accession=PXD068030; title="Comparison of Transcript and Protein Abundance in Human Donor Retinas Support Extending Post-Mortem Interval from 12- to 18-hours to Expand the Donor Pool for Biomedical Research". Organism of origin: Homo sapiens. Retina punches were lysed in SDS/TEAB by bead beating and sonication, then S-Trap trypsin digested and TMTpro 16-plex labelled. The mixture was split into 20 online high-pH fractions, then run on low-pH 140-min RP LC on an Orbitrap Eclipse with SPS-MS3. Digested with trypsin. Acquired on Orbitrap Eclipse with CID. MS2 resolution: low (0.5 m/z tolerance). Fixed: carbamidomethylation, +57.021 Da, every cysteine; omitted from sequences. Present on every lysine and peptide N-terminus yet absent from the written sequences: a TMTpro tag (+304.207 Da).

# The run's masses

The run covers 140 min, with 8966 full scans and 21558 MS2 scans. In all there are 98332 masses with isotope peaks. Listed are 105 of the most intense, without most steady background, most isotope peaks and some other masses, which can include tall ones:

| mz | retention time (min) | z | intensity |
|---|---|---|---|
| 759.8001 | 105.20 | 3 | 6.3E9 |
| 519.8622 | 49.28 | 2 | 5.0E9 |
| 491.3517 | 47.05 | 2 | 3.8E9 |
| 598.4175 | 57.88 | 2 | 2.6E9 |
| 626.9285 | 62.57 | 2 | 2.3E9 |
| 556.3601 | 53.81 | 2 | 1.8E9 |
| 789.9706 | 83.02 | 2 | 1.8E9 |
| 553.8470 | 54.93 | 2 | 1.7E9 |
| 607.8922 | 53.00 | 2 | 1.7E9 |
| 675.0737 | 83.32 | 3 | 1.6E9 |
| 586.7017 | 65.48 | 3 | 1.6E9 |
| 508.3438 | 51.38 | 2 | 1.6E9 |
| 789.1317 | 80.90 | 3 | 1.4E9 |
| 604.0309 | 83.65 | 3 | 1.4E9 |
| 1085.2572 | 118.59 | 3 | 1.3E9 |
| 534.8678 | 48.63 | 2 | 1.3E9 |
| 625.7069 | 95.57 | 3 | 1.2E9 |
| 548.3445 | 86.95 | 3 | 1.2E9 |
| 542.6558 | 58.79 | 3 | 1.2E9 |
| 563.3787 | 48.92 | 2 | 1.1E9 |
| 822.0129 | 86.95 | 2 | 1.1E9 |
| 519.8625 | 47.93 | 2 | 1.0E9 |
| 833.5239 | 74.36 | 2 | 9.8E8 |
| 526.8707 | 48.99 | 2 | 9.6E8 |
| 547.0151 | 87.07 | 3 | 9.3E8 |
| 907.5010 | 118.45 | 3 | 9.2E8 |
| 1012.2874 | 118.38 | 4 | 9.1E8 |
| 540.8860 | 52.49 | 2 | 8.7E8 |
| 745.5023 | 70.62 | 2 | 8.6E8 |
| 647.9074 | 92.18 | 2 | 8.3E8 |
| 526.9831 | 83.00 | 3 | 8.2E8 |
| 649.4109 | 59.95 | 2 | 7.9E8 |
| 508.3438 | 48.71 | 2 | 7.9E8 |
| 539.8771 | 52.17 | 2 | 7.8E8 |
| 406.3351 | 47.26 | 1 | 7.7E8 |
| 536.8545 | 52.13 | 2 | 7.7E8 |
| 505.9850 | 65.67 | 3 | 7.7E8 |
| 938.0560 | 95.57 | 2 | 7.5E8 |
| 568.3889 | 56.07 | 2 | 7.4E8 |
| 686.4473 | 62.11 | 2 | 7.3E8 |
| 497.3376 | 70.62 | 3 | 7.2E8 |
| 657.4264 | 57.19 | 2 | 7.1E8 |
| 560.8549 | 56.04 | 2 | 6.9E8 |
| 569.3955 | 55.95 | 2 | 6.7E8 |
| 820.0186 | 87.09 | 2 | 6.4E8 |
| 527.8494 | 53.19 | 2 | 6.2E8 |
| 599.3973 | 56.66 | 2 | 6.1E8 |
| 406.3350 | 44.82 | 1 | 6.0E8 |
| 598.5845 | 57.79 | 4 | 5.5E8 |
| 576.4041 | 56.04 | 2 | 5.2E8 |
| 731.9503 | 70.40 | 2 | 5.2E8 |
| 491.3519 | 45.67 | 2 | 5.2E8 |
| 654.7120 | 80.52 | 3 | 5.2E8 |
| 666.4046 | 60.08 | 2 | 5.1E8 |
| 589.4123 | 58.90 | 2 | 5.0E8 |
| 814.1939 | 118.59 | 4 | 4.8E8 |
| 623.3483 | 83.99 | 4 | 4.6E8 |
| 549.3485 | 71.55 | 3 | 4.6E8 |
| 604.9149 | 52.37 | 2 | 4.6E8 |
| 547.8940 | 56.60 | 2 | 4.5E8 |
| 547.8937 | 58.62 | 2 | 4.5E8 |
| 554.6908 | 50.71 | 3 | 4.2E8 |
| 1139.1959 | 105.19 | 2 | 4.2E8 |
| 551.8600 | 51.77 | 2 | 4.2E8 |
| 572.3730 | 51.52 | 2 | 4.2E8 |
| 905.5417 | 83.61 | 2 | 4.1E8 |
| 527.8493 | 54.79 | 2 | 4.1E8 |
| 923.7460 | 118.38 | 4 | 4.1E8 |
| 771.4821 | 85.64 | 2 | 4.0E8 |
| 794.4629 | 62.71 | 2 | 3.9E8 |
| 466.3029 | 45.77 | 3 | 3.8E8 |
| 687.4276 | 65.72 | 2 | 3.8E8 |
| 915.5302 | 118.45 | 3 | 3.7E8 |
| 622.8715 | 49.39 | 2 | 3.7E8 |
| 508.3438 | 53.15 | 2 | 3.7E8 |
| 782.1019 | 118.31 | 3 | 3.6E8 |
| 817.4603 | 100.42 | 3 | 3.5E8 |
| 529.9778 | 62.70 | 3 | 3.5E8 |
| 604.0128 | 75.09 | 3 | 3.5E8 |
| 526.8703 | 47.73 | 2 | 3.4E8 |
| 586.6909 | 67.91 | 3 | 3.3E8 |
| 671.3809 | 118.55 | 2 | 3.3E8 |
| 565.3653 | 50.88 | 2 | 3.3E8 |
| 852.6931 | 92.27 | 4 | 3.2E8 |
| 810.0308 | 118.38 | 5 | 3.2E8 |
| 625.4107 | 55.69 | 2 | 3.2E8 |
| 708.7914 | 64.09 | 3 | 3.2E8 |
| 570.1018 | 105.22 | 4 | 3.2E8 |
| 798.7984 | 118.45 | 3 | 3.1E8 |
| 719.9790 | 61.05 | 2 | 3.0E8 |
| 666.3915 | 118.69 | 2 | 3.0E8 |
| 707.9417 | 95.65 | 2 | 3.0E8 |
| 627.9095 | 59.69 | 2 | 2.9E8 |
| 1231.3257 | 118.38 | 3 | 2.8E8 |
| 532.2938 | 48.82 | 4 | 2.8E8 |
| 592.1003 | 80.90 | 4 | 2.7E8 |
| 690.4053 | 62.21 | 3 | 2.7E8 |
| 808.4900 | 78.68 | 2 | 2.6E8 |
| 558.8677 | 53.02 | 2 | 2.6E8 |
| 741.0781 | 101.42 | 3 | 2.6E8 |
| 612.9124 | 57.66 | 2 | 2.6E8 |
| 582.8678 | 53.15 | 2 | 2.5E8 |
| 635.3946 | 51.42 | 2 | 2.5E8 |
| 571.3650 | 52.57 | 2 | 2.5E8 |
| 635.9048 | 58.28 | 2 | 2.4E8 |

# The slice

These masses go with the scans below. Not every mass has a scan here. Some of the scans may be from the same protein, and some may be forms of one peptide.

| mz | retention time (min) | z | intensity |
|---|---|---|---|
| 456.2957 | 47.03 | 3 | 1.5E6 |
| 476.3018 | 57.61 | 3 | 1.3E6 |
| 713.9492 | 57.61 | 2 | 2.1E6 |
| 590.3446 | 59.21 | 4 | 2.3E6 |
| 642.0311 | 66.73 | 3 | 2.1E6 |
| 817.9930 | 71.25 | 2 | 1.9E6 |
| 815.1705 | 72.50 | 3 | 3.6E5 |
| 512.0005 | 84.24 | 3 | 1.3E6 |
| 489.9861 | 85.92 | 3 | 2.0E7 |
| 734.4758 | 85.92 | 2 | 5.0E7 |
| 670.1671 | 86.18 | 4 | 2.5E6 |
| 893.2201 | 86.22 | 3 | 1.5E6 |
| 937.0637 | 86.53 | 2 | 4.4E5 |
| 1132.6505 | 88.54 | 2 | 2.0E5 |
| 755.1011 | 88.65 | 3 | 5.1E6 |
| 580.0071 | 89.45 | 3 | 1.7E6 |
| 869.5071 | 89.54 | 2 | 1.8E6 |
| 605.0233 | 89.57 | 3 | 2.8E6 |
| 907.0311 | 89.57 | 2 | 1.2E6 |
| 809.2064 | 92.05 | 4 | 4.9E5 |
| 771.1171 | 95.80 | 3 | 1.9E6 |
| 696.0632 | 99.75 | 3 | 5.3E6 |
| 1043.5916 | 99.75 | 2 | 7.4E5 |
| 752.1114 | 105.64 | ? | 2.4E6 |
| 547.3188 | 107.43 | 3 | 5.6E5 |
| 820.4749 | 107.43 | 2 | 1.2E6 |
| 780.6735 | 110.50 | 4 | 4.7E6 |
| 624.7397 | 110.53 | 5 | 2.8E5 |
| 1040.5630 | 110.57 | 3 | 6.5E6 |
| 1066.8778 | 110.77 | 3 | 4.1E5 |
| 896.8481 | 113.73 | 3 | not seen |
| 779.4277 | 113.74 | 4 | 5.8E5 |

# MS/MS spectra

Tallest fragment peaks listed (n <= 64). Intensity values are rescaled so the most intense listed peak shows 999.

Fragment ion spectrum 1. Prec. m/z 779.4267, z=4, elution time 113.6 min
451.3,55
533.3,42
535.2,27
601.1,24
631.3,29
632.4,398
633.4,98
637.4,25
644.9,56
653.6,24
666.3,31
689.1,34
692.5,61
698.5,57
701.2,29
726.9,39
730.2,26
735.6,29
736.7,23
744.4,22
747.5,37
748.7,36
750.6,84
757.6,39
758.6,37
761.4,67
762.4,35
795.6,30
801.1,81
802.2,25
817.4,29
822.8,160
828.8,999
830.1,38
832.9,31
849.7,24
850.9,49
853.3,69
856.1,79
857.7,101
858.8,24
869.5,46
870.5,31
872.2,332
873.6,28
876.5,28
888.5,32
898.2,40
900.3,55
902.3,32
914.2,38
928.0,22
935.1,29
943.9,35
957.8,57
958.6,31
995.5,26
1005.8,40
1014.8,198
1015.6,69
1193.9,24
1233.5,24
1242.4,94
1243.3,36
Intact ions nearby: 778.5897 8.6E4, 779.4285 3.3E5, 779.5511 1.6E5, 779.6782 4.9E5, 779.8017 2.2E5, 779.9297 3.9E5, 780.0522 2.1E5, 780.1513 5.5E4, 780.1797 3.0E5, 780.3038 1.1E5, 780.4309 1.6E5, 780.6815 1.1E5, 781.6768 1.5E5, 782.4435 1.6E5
Peaks accounted for: 757.6 = y13^2+, 801.1 = y14^2+ +S, 857.7 = y15^2+ +L, 1014.8 = y18^2+ +NSL, 1242.4 = y23^2+, 828.8 = y23^3+, 533.3 = b2 +EV, 632.4 = b3 +V, 822.8 = y23-H2O^3+ or y23-NH3^3+, 633.4 = b3 iso1
ID: EVVPGDSVNSLLSILDVITGHQHPQR (0.90)

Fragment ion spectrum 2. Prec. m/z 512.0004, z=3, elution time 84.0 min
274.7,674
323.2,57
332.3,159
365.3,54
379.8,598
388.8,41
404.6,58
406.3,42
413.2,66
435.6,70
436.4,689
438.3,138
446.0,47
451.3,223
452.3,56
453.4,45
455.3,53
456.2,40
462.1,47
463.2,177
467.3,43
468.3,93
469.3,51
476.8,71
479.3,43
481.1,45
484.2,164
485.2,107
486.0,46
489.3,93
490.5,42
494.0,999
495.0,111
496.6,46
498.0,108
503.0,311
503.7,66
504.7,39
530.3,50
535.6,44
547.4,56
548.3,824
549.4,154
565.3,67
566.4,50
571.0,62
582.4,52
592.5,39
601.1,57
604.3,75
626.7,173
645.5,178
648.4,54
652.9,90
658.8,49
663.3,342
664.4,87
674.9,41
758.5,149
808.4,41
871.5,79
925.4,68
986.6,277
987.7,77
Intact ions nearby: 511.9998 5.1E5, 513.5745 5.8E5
Peaks accounted for: 451.3 = y1 +K, 548.3 = y2 +P, 274.7 = y2^2+, 663.3 = y3 +D, 332.3 = y3^2+, 388.8 = y4^2+ +L, 645.5 = b3 +LLN, 758.5 = b4 +I, 379.8 = b4^2+, 871.5 = b5 +L, 436.4 = b5^2+, 986.6 = b6 +D, 494.0 = b6^2+, 530.3 = y2-H2O, 452.3 = y1 iso1, 549.4 = y2 iso1, 664.4 = y3 iso1, 987.7 = b6 iso1
ID: LLNILDPK (0.80); another sequence or form (0.20)

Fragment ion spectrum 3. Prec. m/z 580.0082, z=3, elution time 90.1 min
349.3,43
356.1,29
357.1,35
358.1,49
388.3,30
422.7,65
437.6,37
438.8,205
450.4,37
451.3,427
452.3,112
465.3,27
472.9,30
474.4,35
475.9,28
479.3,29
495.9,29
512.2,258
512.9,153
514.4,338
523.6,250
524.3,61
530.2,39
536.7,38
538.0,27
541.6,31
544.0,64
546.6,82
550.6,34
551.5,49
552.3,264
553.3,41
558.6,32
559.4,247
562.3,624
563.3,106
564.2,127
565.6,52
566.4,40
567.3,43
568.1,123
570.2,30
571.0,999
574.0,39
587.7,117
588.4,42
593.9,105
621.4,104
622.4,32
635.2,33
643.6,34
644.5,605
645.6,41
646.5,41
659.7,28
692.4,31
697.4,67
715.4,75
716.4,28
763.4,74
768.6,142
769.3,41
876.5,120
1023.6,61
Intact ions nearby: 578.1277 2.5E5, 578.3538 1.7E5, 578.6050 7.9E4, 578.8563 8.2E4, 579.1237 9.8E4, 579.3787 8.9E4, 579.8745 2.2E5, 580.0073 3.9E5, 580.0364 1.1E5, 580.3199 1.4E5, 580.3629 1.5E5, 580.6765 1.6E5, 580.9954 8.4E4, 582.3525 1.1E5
Peaks accounted for: 451.3 = y1 +K, 552.3 = y2 +T, 715.4 = y3 +Y, 763.4 = b4, 876.5 = b5 +I, 438.8 = b5^2+, 1023.6 = b6 +F, 512.2 = b6^2+, 593.9 = b7^2+ +Y, 644.5 = b8^2+ +T, 697.4 = y3-H2O, 553.3 = y2 iso1, 716.4 = y3 iso1
ID: FPVDIFYTK (0.99)

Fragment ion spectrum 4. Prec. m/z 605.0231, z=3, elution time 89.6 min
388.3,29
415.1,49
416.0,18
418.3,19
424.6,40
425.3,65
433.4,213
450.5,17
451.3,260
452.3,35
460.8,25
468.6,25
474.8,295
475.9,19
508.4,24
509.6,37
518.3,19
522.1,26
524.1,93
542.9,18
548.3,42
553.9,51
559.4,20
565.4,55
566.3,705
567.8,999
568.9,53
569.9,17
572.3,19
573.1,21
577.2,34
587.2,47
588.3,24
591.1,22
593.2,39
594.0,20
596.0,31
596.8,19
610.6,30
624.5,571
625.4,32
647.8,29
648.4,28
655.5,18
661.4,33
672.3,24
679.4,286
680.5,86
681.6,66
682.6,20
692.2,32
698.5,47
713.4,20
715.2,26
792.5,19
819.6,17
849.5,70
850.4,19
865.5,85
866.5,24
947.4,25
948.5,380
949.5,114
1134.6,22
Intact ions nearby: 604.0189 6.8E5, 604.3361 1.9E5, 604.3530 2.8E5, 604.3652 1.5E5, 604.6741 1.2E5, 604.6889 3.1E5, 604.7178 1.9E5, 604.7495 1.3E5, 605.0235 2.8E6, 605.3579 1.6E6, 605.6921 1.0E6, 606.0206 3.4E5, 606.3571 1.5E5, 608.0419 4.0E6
Peaks accounted for: 451.3 = y1 +K, 566.3 = y2 +D, 865.5 = y4 +WL, 647.8 = y8^2+, 698.5 = y9^2+ +T, 418.3 = b1 +L, 792.5 = b4 +TCL, 849.5 = b5 +G, 425.3 = b5^2+, 948.5 = b6 +V, 474.8 = b6^2+, 624.5 = b8^2+ +WL, 548.3 = y2-H2O, 433.4 = y4^2+ or y1-H2O, 567.8 = y7^2+ or b7^2+, 679.4 = y3 or b3, 452.3 = y1 iso1, 850.4 = b5 iso1, 866.5 = y4 iso1, 949.5 = b6 iso1
ID: LTCLGVWLDK (0.99)

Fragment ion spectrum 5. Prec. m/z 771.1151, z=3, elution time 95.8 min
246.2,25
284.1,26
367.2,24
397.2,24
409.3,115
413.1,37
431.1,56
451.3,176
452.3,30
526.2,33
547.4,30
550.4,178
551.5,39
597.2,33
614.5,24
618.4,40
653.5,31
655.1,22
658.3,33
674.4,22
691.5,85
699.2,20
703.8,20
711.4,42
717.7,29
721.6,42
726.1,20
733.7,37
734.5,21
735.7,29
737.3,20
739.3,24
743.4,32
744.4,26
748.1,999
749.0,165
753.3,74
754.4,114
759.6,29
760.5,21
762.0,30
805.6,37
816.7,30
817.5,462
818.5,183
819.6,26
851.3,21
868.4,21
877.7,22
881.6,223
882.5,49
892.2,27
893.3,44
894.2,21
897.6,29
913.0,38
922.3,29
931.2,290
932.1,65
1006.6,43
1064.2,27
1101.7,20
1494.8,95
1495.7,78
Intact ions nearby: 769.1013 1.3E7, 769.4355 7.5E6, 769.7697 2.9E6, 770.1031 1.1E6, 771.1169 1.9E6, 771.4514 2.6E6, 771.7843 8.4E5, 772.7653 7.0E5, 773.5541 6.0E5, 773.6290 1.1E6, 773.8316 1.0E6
Peaks accounted for: 451.3 = y1 +K, 550.4 = y2 +V, 817.5 = y5 +PGL, 409.3 = y5^2+, 653.5 = y9^2+, 1006.6 = b7, 547.4 = b8^2+ +S, 691.5 = b10^2+ +CQ, 1494.8 = b11 +I, 748.1 = b11^2+, 881.6 = b14^2+ +PGL, 931.2 = b15^2+ +V, 618.4 = b9-H2O^2+, 452.3 = y1 iso1, 551.5 = y2 iso1, 818.5 = y5 iso1, 1495.7 = b11 iso1
ID: DAAAFLLSCQIPGLVK (0.80); another sequence or form (0.20)

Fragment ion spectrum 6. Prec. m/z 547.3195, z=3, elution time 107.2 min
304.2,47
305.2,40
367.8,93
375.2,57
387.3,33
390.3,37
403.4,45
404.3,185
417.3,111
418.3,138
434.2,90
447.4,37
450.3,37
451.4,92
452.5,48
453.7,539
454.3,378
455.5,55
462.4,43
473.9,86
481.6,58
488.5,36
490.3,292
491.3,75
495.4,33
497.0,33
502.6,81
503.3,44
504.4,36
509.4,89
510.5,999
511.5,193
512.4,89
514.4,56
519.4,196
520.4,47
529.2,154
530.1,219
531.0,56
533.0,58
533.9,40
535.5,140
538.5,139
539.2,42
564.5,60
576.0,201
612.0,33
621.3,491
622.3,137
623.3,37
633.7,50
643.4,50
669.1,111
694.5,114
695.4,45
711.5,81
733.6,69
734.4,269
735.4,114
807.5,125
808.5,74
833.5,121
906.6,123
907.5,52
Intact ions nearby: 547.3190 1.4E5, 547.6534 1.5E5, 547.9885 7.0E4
Peaks accounted for: 304.2 = y2 +ER, 375.2 = y3 +A, 490.3 = y4 +D, 621.3 = y5 +M, 734.4 = y6 +L, 367.8 = y6^2+, 833.5 = y7 +V, 417.3 = y7^2+, 473.9 = y8^2+ +L, 694.5 = b3 +YLL, 807.5 = b4 +L, 906.6 = b5 +V, 453.7 = b5^2+, 510.5 = b6^2+ +L, 576.0 = b7^2+ +M, 669.1 = b9^2+ +DA, 491.3 = y4 iso1, 622.3 = y5 iso1, 695.4 = b3 iso1, 735.4 = y6 iso1, 808.5 = b4 iso1, 907.5 = b5 iso1
ID: YLLLVLMDAER (0.99)

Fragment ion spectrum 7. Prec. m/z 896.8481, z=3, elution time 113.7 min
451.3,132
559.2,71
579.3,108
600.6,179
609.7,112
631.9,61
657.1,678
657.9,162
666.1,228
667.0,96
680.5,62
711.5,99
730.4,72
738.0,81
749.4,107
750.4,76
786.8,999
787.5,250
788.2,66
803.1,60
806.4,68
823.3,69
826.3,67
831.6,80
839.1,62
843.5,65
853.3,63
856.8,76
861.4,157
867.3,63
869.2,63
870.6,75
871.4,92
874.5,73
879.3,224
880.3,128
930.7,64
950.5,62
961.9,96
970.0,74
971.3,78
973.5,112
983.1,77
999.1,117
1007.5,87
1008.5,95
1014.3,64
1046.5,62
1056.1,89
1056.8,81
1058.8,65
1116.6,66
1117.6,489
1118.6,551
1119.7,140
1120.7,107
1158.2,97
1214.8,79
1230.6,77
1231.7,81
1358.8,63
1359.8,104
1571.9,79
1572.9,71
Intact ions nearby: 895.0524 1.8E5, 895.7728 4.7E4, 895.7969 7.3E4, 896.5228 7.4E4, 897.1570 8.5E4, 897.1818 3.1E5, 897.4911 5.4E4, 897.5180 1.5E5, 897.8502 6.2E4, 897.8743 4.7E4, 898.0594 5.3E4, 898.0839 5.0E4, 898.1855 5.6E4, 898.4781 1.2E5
Peaks accounted for: 579.3 = y5, 749.4 = y7 +GL, 1117.6 = y11, 1230.6 = y12 +I, 1358.8 = y13 +Q, 874.5 = b6, 1116.6 = b8 +LE, 666.1 = b10^2+ +TI, 1571.9 = b12 +QI, 870.6 = b14^2+ +PA, 999.1 = b17^2+ +SLG, 861.4 = b14-H2O^2+, 786.8 = b12^2+ or y15^2+
ID: NPSSLALETIQIPASLGLGFISR (0.90)

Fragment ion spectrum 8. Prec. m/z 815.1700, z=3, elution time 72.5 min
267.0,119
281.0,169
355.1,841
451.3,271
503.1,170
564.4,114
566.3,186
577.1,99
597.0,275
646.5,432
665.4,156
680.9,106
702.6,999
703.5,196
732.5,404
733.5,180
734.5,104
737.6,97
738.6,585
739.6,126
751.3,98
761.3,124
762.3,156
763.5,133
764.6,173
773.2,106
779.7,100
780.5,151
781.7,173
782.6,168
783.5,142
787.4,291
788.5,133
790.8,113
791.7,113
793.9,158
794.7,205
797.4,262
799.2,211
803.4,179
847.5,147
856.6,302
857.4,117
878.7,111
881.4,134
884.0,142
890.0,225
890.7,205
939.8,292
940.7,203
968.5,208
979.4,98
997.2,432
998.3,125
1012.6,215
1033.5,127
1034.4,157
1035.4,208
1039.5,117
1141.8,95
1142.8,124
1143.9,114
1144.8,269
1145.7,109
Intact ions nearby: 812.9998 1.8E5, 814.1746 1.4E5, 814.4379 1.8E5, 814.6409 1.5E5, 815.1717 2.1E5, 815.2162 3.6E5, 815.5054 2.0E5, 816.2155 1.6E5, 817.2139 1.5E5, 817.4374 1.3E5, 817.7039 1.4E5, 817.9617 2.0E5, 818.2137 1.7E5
Peaks accounted for: 451.3 = y1 +K, 566.3 = y2 +D, 665.4 = y3 +V, 881.4 = y5 +TD, 968.5 = y6 +S, 1039.5 = y7 +A, 577.1 = y8^2+ +I, 732.5 = y11^2+ +VLV, 737.6 = b1 +K, 597.0 = b6^2+, 646.5 = b7^2+ +V, 738.6 = b9^2+ +IA, 890.0 = b12^2+ +STD, 939.8 = b13^2+ +V, 997.2 = b14^2+ +D, 780.5 = y4 or a2
ID: KATAVLVIASTDVDK (0.99)

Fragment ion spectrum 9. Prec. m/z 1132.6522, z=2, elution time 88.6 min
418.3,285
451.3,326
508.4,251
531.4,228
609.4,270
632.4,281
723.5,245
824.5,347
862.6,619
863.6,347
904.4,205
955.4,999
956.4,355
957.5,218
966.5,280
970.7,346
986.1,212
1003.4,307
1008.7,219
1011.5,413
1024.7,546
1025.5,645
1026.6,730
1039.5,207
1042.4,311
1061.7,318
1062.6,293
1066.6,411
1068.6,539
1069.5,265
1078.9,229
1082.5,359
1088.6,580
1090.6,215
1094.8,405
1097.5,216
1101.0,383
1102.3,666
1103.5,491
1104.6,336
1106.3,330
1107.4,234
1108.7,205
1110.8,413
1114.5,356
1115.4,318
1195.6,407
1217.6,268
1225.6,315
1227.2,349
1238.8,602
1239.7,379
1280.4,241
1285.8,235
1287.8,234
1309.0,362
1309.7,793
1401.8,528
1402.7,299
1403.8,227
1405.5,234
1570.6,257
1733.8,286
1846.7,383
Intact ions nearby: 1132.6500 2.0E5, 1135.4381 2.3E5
Peaks accounted for: 451.3 = y1 +K, 508.4 = y2 +G, 609.4 = y3 +T, 723.5 = y4 +N, 824.5 = y5 +T, 955.4 = y6 +M, 1068.6 = y7 +I, 1238.8 = y9 +LG, 1401.8 = y10 +Y, 418.3 = b1 +L, 531.4 = b2 +L, 632.4 = b3 +T, 862.6 = b5 +TE, 1025.5 = b6 +Y, 1195.6 = b8 +LG, 1309.0 = b9 +I, 1108.7 = y8-NH3, 863.6 = b5 iso1, 956.4 = y6 iso1, 1069.5 = y7 iso1, 1239.7 = y9 iso1, 1402.7 = y10 iso1
ID: LLTTEYLGIMTNTGK with an M+1 precursor (0.98)

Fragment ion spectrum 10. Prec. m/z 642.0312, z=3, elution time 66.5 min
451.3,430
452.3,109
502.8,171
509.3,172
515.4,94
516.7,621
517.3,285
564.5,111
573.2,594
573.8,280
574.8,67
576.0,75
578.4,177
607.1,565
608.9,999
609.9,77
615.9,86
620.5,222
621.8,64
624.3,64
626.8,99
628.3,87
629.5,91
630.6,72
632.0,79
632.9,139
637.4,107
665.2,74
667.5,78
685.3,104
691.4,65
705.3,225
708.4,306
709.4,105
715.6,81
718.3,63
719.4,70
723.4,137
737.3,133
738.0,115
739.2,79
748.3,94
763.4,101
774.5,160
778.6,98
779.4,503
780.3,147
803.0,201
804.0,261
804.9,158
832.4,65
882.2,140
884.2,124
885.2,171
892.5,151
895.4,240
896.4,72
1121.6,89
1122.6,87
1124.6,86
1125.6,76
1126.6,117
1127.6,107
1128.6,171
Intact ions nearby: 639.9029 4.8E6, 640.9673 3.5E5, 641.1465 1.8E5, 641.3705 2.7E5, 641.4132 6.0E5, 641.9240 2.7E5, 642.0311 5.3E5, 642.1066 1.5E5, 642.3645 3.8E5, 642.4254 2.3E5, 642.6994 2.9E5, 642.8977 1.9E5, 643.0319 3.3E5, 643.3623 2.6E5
Peaks accounted for: 451.3 = y1 +K, 637.4 = y2 +W, 708.4 = y3 +A, 779.4 = y4 +A, 892.5 = y5 +L, 515.4 = y6^2+ +H, 620.5 = y8^2+ +PL, 685.3 = b3 +GCY, 895.4 = b5 +PL, 516.7 = b6^2+ +H, 573.2 = b7^2+ +L, 608.9 = b8^2+ +A, 737.3 = b10^2+ +AW, 691.4 = y3-NH3, 452.3 = y1 iso1, 709.4 = y3 iso1, 780.3 = y4 iso1, 896.4 = b5 iso1
ID: GCYPLHLAAWK (0.99)

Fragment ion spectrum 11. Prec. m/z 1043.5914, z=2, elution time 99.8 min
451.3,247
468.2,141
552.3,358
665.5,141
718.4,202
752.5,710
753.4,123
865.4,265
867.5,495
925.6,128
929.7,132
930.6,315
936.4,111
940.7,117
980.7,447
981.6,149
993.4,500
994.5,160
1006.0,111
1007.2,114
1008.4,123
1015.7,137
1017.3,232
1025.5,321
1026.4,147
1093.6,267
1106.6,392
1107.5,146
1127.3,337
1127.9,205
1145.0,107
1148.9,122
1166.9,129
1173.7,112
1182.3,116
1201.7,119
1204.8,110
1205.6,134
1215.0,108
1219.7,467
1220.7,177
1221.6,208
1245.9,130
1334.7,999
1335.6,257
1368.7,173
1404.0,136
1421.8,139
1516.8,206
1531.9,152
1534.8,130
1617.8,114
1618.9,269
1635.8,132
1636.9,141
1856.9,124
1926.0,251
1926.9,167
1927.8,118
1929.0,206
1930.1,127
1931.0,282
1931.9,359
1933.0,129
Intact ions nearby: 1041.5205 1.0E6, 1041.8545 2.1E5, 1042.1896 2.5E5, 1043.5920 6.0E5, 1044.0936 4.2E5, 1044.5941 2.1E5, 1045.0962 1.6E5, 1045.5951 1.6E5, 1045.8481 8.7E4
Peaks accounted for: 451.3 = y1 +K, 552.3 = y2 +T, 665.5 = y3 +L, 752.5 = y4 +S, 867.5 = y5 +D, 980.7 = y6 +L, 1093.6 = y7 +L, 1221.6 = y8 +Q, 1368.7 = y9 +F, 1531.9 = y10 +Y, 1618.9 = y11 +S, 468.2 = b1 +Y, 718.4 = b3 +SY, 865.4 = b4 +F, 993.4 = b5 +Q, 1106.6 = b6 +L, 1219.7 = b7 +L, 1334.7 = b8 +D, 1421.8 = b9 +S, 1534.8 = b10 +L, 1635.8 = b11 +T, 1516.8 = b10-H2O, 1617.8 = b11-H2O, 753.4 = y4 iso1, 981.6 = y6 iso1, 994.5 = b5 iso1, 1107.5 = b6 iso1, 1220.7 = b7 iso1, 1335.6 = b8 iso1, 1636.9 = b11 iso1
ID: YSYFQLLDSLTK (0.99)

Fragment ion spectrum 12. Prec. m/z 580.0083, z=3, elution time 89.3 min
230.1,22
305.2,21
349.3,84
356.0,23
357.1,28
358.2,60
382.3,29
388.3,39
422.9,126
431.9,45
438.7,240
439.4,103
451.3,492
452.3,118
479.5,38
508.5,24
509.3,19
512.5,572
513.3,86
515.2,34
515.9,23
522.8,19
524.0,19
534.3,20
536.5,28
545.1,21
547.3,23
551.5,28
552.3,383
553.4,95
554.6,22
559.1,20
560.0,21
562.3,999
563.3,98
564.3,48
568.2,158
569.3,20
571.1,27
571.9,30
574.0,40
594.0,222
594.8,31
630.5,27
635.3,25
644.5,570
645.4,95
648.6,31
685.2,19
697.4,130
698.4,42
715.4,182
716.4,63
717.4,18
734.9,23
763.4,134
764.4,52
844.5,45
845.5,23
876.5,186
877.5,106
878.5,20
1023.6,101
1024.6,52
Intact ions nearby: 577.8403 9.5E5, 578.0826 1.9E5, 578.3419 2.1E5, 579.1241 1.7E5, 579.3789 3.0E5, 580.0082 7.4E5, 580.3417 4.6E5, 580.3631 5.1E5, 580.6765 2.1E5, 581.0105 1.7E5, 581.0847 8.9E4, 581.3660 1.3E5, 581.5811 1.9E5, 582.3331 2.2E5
Same precursor as scan 3. Recurring here: that scan's b5^2+, b6, b6^2+, b7^2+, b8^2+, y1, y2 and y3.
Peaks accounted for: 451.3 = y1 +K, 552.3 = y2 +T, 715.4 = y3 +Y, 358.2 = y3^2+, 431.9 = y4^2+ +F, 763.4 = b4, 382.3 = b4^2+, 876.5 = b5 +I, 438.7 = b5^2+, 1023.6 = b6 +F, 512.5 = b6^2+, 594.0 = b7^2+ +Y, 644.5 = b8^2+ +T, 697.4 = y3-H2O, 844.5 = y4-H2O, 422.9 = y4-H2O^2+, 553.4 = y2 iso1, 716.4 = y3 iso1, 764.4 = b4 iso1, 877.5 = b5 iso1, 1024.6 = b6 iso1
ID: FPVDIFYTK (0.99)

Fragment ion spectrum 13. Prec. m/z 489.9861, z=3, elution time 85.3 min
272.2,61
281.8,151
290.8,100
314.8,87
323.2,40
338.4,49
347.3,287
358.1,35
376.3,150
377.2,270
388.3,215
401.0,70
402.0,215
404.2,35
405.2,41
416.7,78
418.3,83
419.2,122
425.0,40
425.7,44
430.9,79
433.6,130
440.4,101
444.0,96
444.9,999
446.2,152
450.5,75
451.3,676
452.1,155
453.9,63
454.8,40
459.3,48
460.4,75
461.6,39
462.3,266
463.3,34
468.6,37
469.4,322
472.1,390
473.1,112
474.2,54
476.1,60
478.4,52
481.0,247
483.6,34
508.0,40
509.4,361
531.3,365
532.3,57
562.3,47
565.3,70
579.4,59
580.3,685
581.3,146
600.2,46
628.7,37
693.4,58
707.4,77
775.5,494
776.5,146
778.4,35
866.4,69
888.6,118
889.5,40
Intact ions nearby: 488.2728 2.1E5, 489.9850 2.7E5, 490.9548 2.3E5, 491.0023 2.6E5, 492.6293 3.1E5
Peaks accounted for: 451.3 = y1 +K, 580.3 = y2 +E, 290.8 = y2^2+, 693.4 = y3 +L, 347.3 = y3^2+, 469.4 = y5^2+ +PF, 418.3 = b1 +L, 531.3 = b2 +I, 314.8 = b3^2+ +P, 775.5 = b4 +F, 388.3 = b4^2+, 888.6 = b5 +L, 444.9 = b5^2+, 509.4 = b6^2+ +E, 562.3 = y2-H2O, 452.1 = y1 iso1, 532.3 = b2 iso1, 581.3 = y2 iso1, 776.5 = b4 iso1, 889.5 = b5 iso1
ID: LIPFLEK (0.99)

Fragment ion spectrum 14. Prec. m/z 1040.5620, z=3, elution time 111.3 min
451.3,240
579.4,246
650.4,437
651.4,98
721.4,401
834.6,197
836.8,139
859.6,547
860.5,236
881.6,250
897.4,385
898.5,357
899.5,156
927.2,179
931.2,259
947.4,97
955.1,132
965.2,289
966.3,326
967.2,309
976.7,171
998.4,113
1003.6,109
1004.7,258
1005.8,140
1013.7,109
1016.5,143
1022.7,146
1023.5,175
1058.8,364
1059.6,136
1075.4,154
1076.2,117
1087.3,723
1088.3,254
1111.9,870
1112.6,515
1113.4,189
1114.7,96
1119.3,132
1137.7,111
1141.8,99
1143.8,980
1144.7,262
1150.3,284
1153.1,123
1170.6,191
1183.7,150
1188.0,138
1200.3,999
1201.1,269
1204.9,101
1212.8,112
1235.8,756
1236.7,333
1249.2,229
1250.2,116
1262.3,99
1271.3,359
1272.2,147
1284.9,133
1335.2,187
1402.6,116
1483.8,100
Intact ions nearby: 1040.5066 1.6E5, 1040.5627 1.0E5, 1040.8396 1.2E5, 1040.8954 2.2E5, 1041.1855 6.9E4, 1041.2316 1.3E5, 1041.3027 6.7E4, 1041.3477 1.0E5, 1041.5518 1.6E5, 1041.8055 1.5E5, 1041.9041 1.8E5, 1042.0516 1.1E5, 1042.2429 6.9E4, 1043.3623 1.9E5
Peaks accounted for: 451.3 = y1 +K, 579.4 = y2 +Q, 650.4 = y3 +A, 721.4 = y4 +A, 834.6 = y5 +L, 947.4 = y6 +L, 1004.7 = y7 +G, 1075.4 = y8 +A, 881.6 = b13^2+, 931.2 = b14^2+ +V, 966.3 = b15^2+ +A, 1058.8 = b17^2+ +LA, 1087.3 = b18^2+ +G, 1143.8 = b19^2+ +L, 1200.3 = b20^2+ +L, 1235.8 = b21^2+ +A, 1271.3 = b22^2+ +A, 1335.2 = b23^2+ +Q, 1262.3 = b22-H2O^2+, 651.4 = y3 iso1, 1005.8 = y7 iso1
ID: YCTFNDDIQGTAAVALAGLLAAQK (0.90)

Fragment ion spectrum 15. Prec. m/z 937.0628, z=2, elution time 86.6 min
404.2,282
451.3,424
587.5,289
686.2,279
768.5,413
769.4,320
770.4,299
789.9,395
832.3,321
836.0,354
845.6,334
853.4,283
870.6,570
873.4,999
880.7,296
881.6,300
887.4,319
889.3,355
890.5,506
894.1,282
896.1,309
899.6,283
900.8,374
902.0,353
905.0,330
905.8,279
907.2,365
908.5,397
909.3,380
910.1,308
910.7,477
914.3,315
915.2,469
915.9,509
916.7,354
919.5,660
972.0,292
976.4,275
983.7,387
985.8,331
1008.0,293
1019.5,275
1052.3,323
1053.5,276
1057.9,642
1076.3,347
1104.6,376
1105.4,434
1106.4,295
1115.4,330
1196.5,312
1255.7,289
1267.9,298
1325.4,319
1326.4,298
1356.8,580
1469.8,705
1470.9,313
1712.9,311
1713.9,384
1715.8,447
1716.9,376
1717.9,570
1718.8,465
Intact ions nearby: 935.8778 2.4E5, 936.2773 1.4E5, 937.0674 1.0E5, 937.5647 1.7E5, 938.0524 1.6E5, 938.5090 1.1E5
Peaks accounted for: 587.5 = y7, 686.2 = y8 +V, 870.6 = y10 +AL, 983.7 = y11 +I, 1255.7 = y14 +GNT, 1356.8 = y15 +T, 1469.8 = y16 +L, 404.2 = b1 +V, 890.5 = b6, 853.4 = y10-NH3, 1470.9 = y16 iso1
ID: VLTGNTIALVLGGGGAR (0.99)

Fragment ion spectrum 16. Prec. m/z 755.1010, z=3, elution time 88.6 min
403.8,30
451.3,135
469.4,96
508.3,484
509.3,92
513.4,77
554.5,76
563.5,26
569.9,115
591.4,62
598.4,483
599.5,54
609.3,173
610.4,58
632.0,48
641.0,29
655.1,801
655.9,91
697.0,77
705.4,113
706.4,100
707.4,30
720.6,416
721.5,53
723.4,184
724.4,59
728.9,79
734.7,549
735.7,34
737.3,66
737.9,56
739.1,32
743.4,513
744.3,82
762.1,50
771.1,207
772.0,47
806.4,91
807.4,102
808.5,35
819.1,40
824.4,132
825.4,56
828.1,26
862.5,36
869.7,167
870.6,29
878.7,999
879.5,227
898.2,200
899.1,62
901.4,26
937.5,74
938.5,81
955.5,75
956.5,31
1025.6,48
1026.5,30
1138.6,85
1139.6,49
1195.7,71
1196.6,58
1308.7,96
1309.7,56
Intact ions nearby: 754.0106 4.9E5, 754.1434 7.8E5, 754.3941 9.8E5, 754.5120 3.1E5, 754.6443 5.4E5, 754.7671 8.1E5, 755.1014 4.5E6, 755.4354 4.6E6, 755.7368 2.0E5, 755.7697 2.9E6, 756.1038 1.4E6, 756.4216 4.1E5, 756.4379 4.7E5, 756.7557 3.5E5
Peaks accounted for: 451.3 = y1 +K, 508.3 = y2 +G, 609.3 = y3 +T, 723.4 = y4 +N, 824.4 = y5 +T, 955.5 = y6 +M, 563.5 = y8^2+ +GI, 862.5 = b5, 1025.6 = b6 +Y, 1138.6 = b7 +L, 569.9 = b7^2+, 1195.7 = b8 +G, 598.4 = b8^2+, 1308.7 = b9 +I, 655.1 = b9^2+, 720.6 = b10^2+ +M, 771.1 = b11^2+ +T, 828.1 = b12^2+ +N, 878.7 = b13^2+ +T, 591.4 = y3-H2O, 806.4 = y5-H2O, 937.5 = y6-H2O, 938.5 = y6-NH3, 869.7 = b13-H2O^2+, 898.2 = b14-H2O^2+, 705.4 = y4-H2O or a4, 807.4 = y5-NH3 or y12-H2O^2+, 509.3 = y2 iso1, 610.4 = y3 iso1, 724.4 = y4 iso1, 825.4 = y5 iso1, 956.5 = y6 iso1, 1026.5 = b6 iso1, 1139.6 = b7 iso1, 1196.6 = b8 iso1, 1309.7 = b9 iso1
ID: LLTTEYLGIMTNTGK (0.99)

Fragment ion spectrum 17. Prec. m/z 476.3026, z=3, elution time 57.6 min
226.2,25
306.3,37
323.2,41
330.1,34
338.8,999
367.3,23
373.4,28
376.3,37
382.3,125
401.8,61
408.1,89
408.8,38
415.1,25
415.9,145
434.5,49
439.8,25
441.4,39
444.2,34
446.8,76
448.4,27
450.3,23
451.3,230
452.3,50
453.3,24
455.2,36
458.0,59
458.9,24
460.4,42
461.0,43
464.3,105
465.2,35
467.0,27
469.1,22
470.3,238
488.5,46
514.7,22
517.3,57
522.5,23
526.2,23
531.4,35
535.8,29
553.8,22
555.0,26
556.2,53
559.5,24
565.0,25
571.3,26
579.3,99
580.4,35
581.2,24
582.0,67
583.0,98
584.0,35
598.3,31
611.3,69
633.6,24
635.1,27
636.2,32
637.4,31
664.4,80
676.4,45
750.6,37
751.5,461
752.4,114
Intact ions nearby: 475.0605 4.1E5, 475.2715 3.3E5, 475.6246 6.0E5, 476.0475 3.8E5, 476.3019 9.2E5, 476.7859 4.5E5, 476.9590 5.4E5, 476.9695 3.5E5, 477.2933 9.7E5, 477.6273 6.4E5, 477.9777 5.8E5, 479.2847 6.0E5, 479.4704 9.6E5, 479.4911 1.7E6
Peaks accounted for: 451.3 = y1 +K, 579.3 = y2 +Q, 676.4 = y3 +P, 338.8 = y3^2+, 382.3 = y4^2+ +S, 517.3 = b2 +VI, 664.4 = b3 +F, 751.5 = b4 +S, 415.9 = b5-H2O^2+, 470.3 = prec-H2O^3+, 452.3 = y1 iso1, 580.4 = y2 iso1, 752.4 = b4 iso1
ID: VIFSPQK (0.90)

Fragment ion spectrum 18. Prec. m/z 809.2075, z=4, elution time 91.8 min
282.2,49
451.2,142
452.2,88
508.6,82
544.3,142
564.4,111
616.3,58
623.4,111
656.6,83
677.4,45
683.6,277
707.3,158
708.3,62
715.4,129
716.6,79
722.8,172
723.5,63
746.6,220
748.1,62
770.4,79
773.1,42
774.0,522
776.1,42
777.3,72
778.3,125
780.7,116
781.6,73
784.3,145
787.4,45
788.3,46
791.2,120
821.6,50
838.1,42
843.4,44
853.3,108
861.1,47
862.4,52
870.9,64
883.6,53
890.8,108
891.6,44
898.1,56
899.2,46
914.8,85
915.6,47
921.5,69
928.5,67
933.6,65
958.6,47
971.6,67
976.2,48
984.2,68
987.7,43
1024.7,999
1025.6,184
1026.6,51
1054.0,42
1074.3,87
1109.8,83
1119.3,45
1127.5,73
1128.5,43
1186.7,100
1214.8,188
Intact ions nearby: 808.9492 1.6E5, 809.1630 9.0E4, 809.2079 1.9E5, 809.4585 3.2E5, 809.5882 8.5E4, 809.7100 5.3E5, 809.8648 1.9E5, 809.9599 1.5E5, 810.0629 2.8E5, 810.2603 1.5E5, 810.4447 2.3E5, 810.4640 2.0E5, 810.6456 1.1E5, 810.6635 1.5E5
Peaks accounted for: 933.6 = y7, 1127.5 = y9 +PP, 564.4 = y9^2+, 976.2 = y13^2+, 1024.7 = y14^2+ +P, 683.6 = y14^3+, 1074.3 = y15^2+ +V, 1109.8 = y16^2+ +A, 1214.8 = y18^2+ +PL, 707.3 = b3 +ELC, 544.3 = b7^2+, 1186.7 = b8 +V, 788.3 = b4-H2O, 780.7 = b11^2+ or y10^2+, 708.3 = b3 iso1, 1128.5 = y9 iso1
ID: ELCVPLAVPYLDKPPTPLHFYR (0.90)

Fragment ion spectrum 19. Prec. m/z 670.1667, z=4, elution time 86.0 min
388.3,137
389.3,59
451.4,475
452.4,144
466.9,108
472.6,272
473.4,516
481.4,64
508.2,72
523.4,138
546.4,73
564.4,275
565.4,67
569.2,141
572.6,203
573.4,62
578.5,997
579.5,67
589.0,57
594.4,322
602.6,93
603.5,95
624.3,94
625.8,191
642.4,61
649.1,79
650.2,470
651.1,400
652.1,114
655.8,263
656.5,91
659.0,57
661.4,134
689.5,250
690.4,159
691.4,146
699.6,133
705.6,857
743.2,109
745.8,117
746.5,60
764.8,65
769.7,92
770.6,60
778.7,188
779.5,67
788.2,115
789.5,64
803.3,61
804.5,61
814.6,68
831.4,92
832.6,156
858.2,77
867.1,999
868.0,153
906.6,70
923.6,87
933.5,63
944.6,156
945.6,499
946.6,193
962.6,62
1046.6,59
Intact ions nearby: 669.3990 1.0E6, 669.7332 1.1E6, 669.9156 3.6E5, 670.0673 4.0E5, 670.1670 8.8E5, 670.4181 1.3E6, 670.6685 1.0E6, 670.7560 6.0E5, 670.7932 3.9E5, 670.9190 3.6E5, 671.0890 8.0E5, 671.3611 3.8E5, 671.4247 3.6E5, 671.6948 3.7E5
Peaks accounted for: 451.4 = y1 +K, 564.4 = y2 +L, 945.6 = y6, 473.4 = y6^2+, 689.5 = y7^2+ +K, 603.5 = b3 +NLA, 831.4 = b5 +LD, 944.6 = b6 +I, 594.4 = b8^2+ +NE, 867.1 = b10^2+ +LK, 546.4 = y2-H2O, 814.6 = b5-NH3, 452.4 = y1 iso1, 565.4 = y2 iso1, 946.6 = y6 iso1
ID: NLALDINELKPGNLLK (0.99)

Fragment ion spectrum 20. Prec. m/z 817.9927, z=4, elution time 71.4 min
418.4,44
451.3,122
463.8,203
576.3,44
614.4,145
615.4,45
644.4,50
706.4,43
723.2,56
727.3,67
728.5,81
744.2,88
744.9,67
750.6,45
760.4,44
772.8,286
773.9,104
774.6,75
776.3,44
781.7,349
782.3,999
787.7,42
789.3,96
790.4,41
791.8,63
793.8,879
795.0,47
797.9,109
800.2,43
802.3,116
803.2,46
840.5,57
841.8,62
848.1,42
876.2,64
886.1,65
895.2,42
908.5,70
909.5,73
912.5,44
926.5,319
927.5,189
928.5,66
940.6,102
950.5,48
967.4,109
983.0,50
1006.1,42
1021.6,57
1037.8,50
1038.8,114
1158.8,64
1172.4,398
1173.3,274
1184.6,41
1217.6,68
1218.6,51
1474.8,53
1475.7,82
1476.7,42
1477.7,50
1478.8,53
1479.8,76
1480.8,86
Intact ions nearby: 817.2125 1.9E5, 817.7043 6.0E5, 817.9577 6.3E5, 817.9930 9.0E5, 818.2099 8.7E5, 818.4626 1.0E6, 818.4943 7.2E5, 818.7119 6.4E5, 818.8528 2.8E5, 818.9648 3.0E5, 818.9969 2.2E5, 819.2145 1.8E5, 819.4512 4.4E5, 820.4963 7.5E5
Peaks accounted for: none made
ID: unknown

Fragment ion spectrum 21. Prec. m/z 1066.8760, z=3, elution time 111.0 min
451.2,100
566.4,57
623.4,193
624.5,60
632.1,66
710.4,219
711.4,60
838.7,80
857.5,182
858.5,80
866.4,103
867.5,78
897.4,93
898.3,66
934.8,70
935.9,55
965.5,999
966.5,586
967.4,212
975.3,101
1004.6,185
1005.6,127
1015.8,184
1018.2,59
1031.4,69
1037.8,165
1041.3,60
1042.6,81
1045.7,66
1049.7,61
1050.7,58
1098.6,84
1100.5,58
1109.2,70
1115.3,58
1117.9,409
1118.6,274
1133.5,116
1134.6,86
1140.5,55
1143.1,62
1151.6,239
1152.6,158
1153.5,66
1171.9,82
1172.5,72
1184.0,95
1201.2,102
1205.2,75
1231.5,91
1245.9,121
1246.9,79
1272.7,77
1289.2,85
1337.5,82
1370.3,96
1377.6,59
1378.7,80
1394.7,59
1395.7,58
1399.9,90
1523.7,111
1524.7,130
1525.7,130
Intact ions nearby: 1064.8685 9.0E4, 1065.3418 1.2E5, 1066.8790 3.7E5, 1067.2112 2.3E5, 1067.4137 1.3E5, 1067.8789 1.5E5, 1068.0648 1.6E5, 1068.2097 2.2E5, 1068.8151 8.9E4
Peaks accounted for: 451.2 = y1 +K, 566.4 = y2 +D, 623.4 = y3 +G, 710.4 = y4 +S, 857.5 = y5 +F, 1004.6 = y6 +F, 1151.6 = y7 +F, 838.7 = y12^2+, 1117.9 = y17^2+, 866.4 = b4, 965.5 = b5 +V, 1394.7 = b9, 1523.7 = b10 +E, 975.3 = b14^2+, 1171.9 = b17^2+ +VFF, 1015.8 = b15-H2O^2+, 624.5 = y3 iso1, 711.4 = y4 iso1, 966.5 = b5 iso1, 1005.6 = y6 iso1, 1152.6 = y7 iso1, 1395.7 = b9 iso1, 1524.7 = b10 iso1
ID: M(ox)DWLVPATCEPIQSVFFFSGDK (0.98)

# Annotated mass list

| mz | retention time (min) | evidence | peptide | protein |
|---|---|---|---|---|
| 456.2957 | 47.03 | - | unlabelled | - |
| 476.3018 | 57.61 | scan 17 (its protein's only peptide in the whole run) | VIFSPQK | VPS33B (rests on one peptide) |
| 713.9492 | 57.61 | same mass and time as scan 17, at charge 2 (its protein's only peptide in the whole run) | VIFSPQK | VPS33B (rests on one peptide) |
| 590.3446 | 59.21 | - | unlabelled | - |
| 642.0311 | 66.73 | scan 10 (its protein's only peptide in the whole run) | GCYPLHLAAWK | ANKS1A (rests on one peptide) |
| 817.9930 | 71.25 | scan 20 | unlabelled | - |
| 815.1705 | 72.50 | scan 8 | KATAVLVIASTDVDK | EIF2A |
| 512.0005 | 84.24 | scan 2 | LLNILDPK (uncertain) | CTDSPL2, if the peptide is right |
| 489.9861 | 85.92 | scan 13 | LIPFLEK | CTDSPL2 |
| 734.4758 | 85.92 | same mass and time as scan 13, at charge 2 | LIPFLEK | CTDSPL2 |
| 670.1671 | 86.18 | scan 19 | NLALDINELKPGNLLK | CNOT1 |
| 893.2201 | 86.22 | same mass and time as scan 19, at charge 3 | NLALDINELKPGNLLK | CNOT1 |
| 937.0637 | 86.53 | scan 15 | VLTGNTIALVLGGGGAR | PNPLA6 |
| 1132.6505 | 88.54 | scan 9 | LLTTEYLGIMTNTGK with an M+1 precursor | ARMC9 |
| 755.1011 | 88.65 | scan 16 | LLTTEYLGIMTNTGK | ARMC9 |
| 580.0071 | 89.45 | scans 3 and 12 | FPVDIFYTK | DHX16 |
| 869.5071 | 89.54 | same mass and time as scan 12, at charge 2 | FPVDIFYTK | DHX16 |
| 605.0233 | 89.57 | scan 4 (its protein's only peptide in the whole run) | LTCLGVWLDK | PAK1IP1 (rests on one peptide) |
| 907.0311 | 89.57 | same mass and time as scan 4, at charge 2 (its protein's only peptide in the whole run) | LTCLGVWLDK | PAK1IP1 (rests on one peptide) |
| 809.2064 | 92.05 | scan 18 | ELCVPLAVPYLDKPPTPLHFYR | JMJD7 (or a close relative) |
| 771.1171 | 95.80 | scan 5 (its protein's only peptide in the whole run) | DAAAFLLSCQIPGLVK (uncertain) | CLUH, if the peptide is right (rests on one peptide) |
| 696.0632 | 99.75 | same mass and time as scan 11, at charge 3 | YSYFQLLDSLTK | JMJD7 |
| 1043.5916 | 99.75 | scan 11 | YSYFQLLDSLTK | JMJD7 |
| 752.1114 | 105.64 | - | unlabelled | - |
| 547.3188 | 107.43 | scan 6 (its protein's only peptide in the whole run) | YLLLVLMDAER | SRP68 (rests on one peptide) |
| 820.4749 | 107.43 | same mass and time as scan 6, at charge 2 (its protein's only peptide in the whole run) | YLLLVLMDAER | SRP68 (rests on one peptide) |
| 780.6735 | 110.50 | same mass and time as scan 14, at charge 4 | YCTFNDDIQGTAAVALAGLLAAQK | ME2 |
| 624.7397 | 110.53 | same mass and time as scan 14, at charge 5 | YCTFNDDIQGTAAVALAGLLAAQK | ME2 |
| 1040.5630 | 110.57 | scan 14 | YCTFNDDIQGTAAVALAGLLAAQK | ME2 |
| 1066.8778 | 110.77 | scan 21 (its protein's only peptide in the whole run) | M(ox)DWLVPATCEPIQSVFFFSGDK | VTN (rests on one peptide) |
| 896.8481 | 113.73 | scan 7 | NPSSLALETIQIPASLGLGFISR | MYO5A |
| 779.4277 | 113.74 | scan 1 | EVVPGDSVNSLLSILDVITGHQHPQR | PNPLA6 |

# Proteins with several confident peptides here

- Scans 1 and 15: 2 peptides of Patatin-like phospholipase domain-containing protein 6 (PNPLA6, Q8IY17). These scans cover residues 256-281 and 973-989 of its 1375 residues.
- Scans 11 and 18: 2 peptides of Bifunctional peptidase and (3S)-lysyl hydroxylase JMJD7 (JMJD7, P0C870). These scans cover residues 22-43 and 300-311 of its 316 residues. 1 of the peptides could also come from a close relative.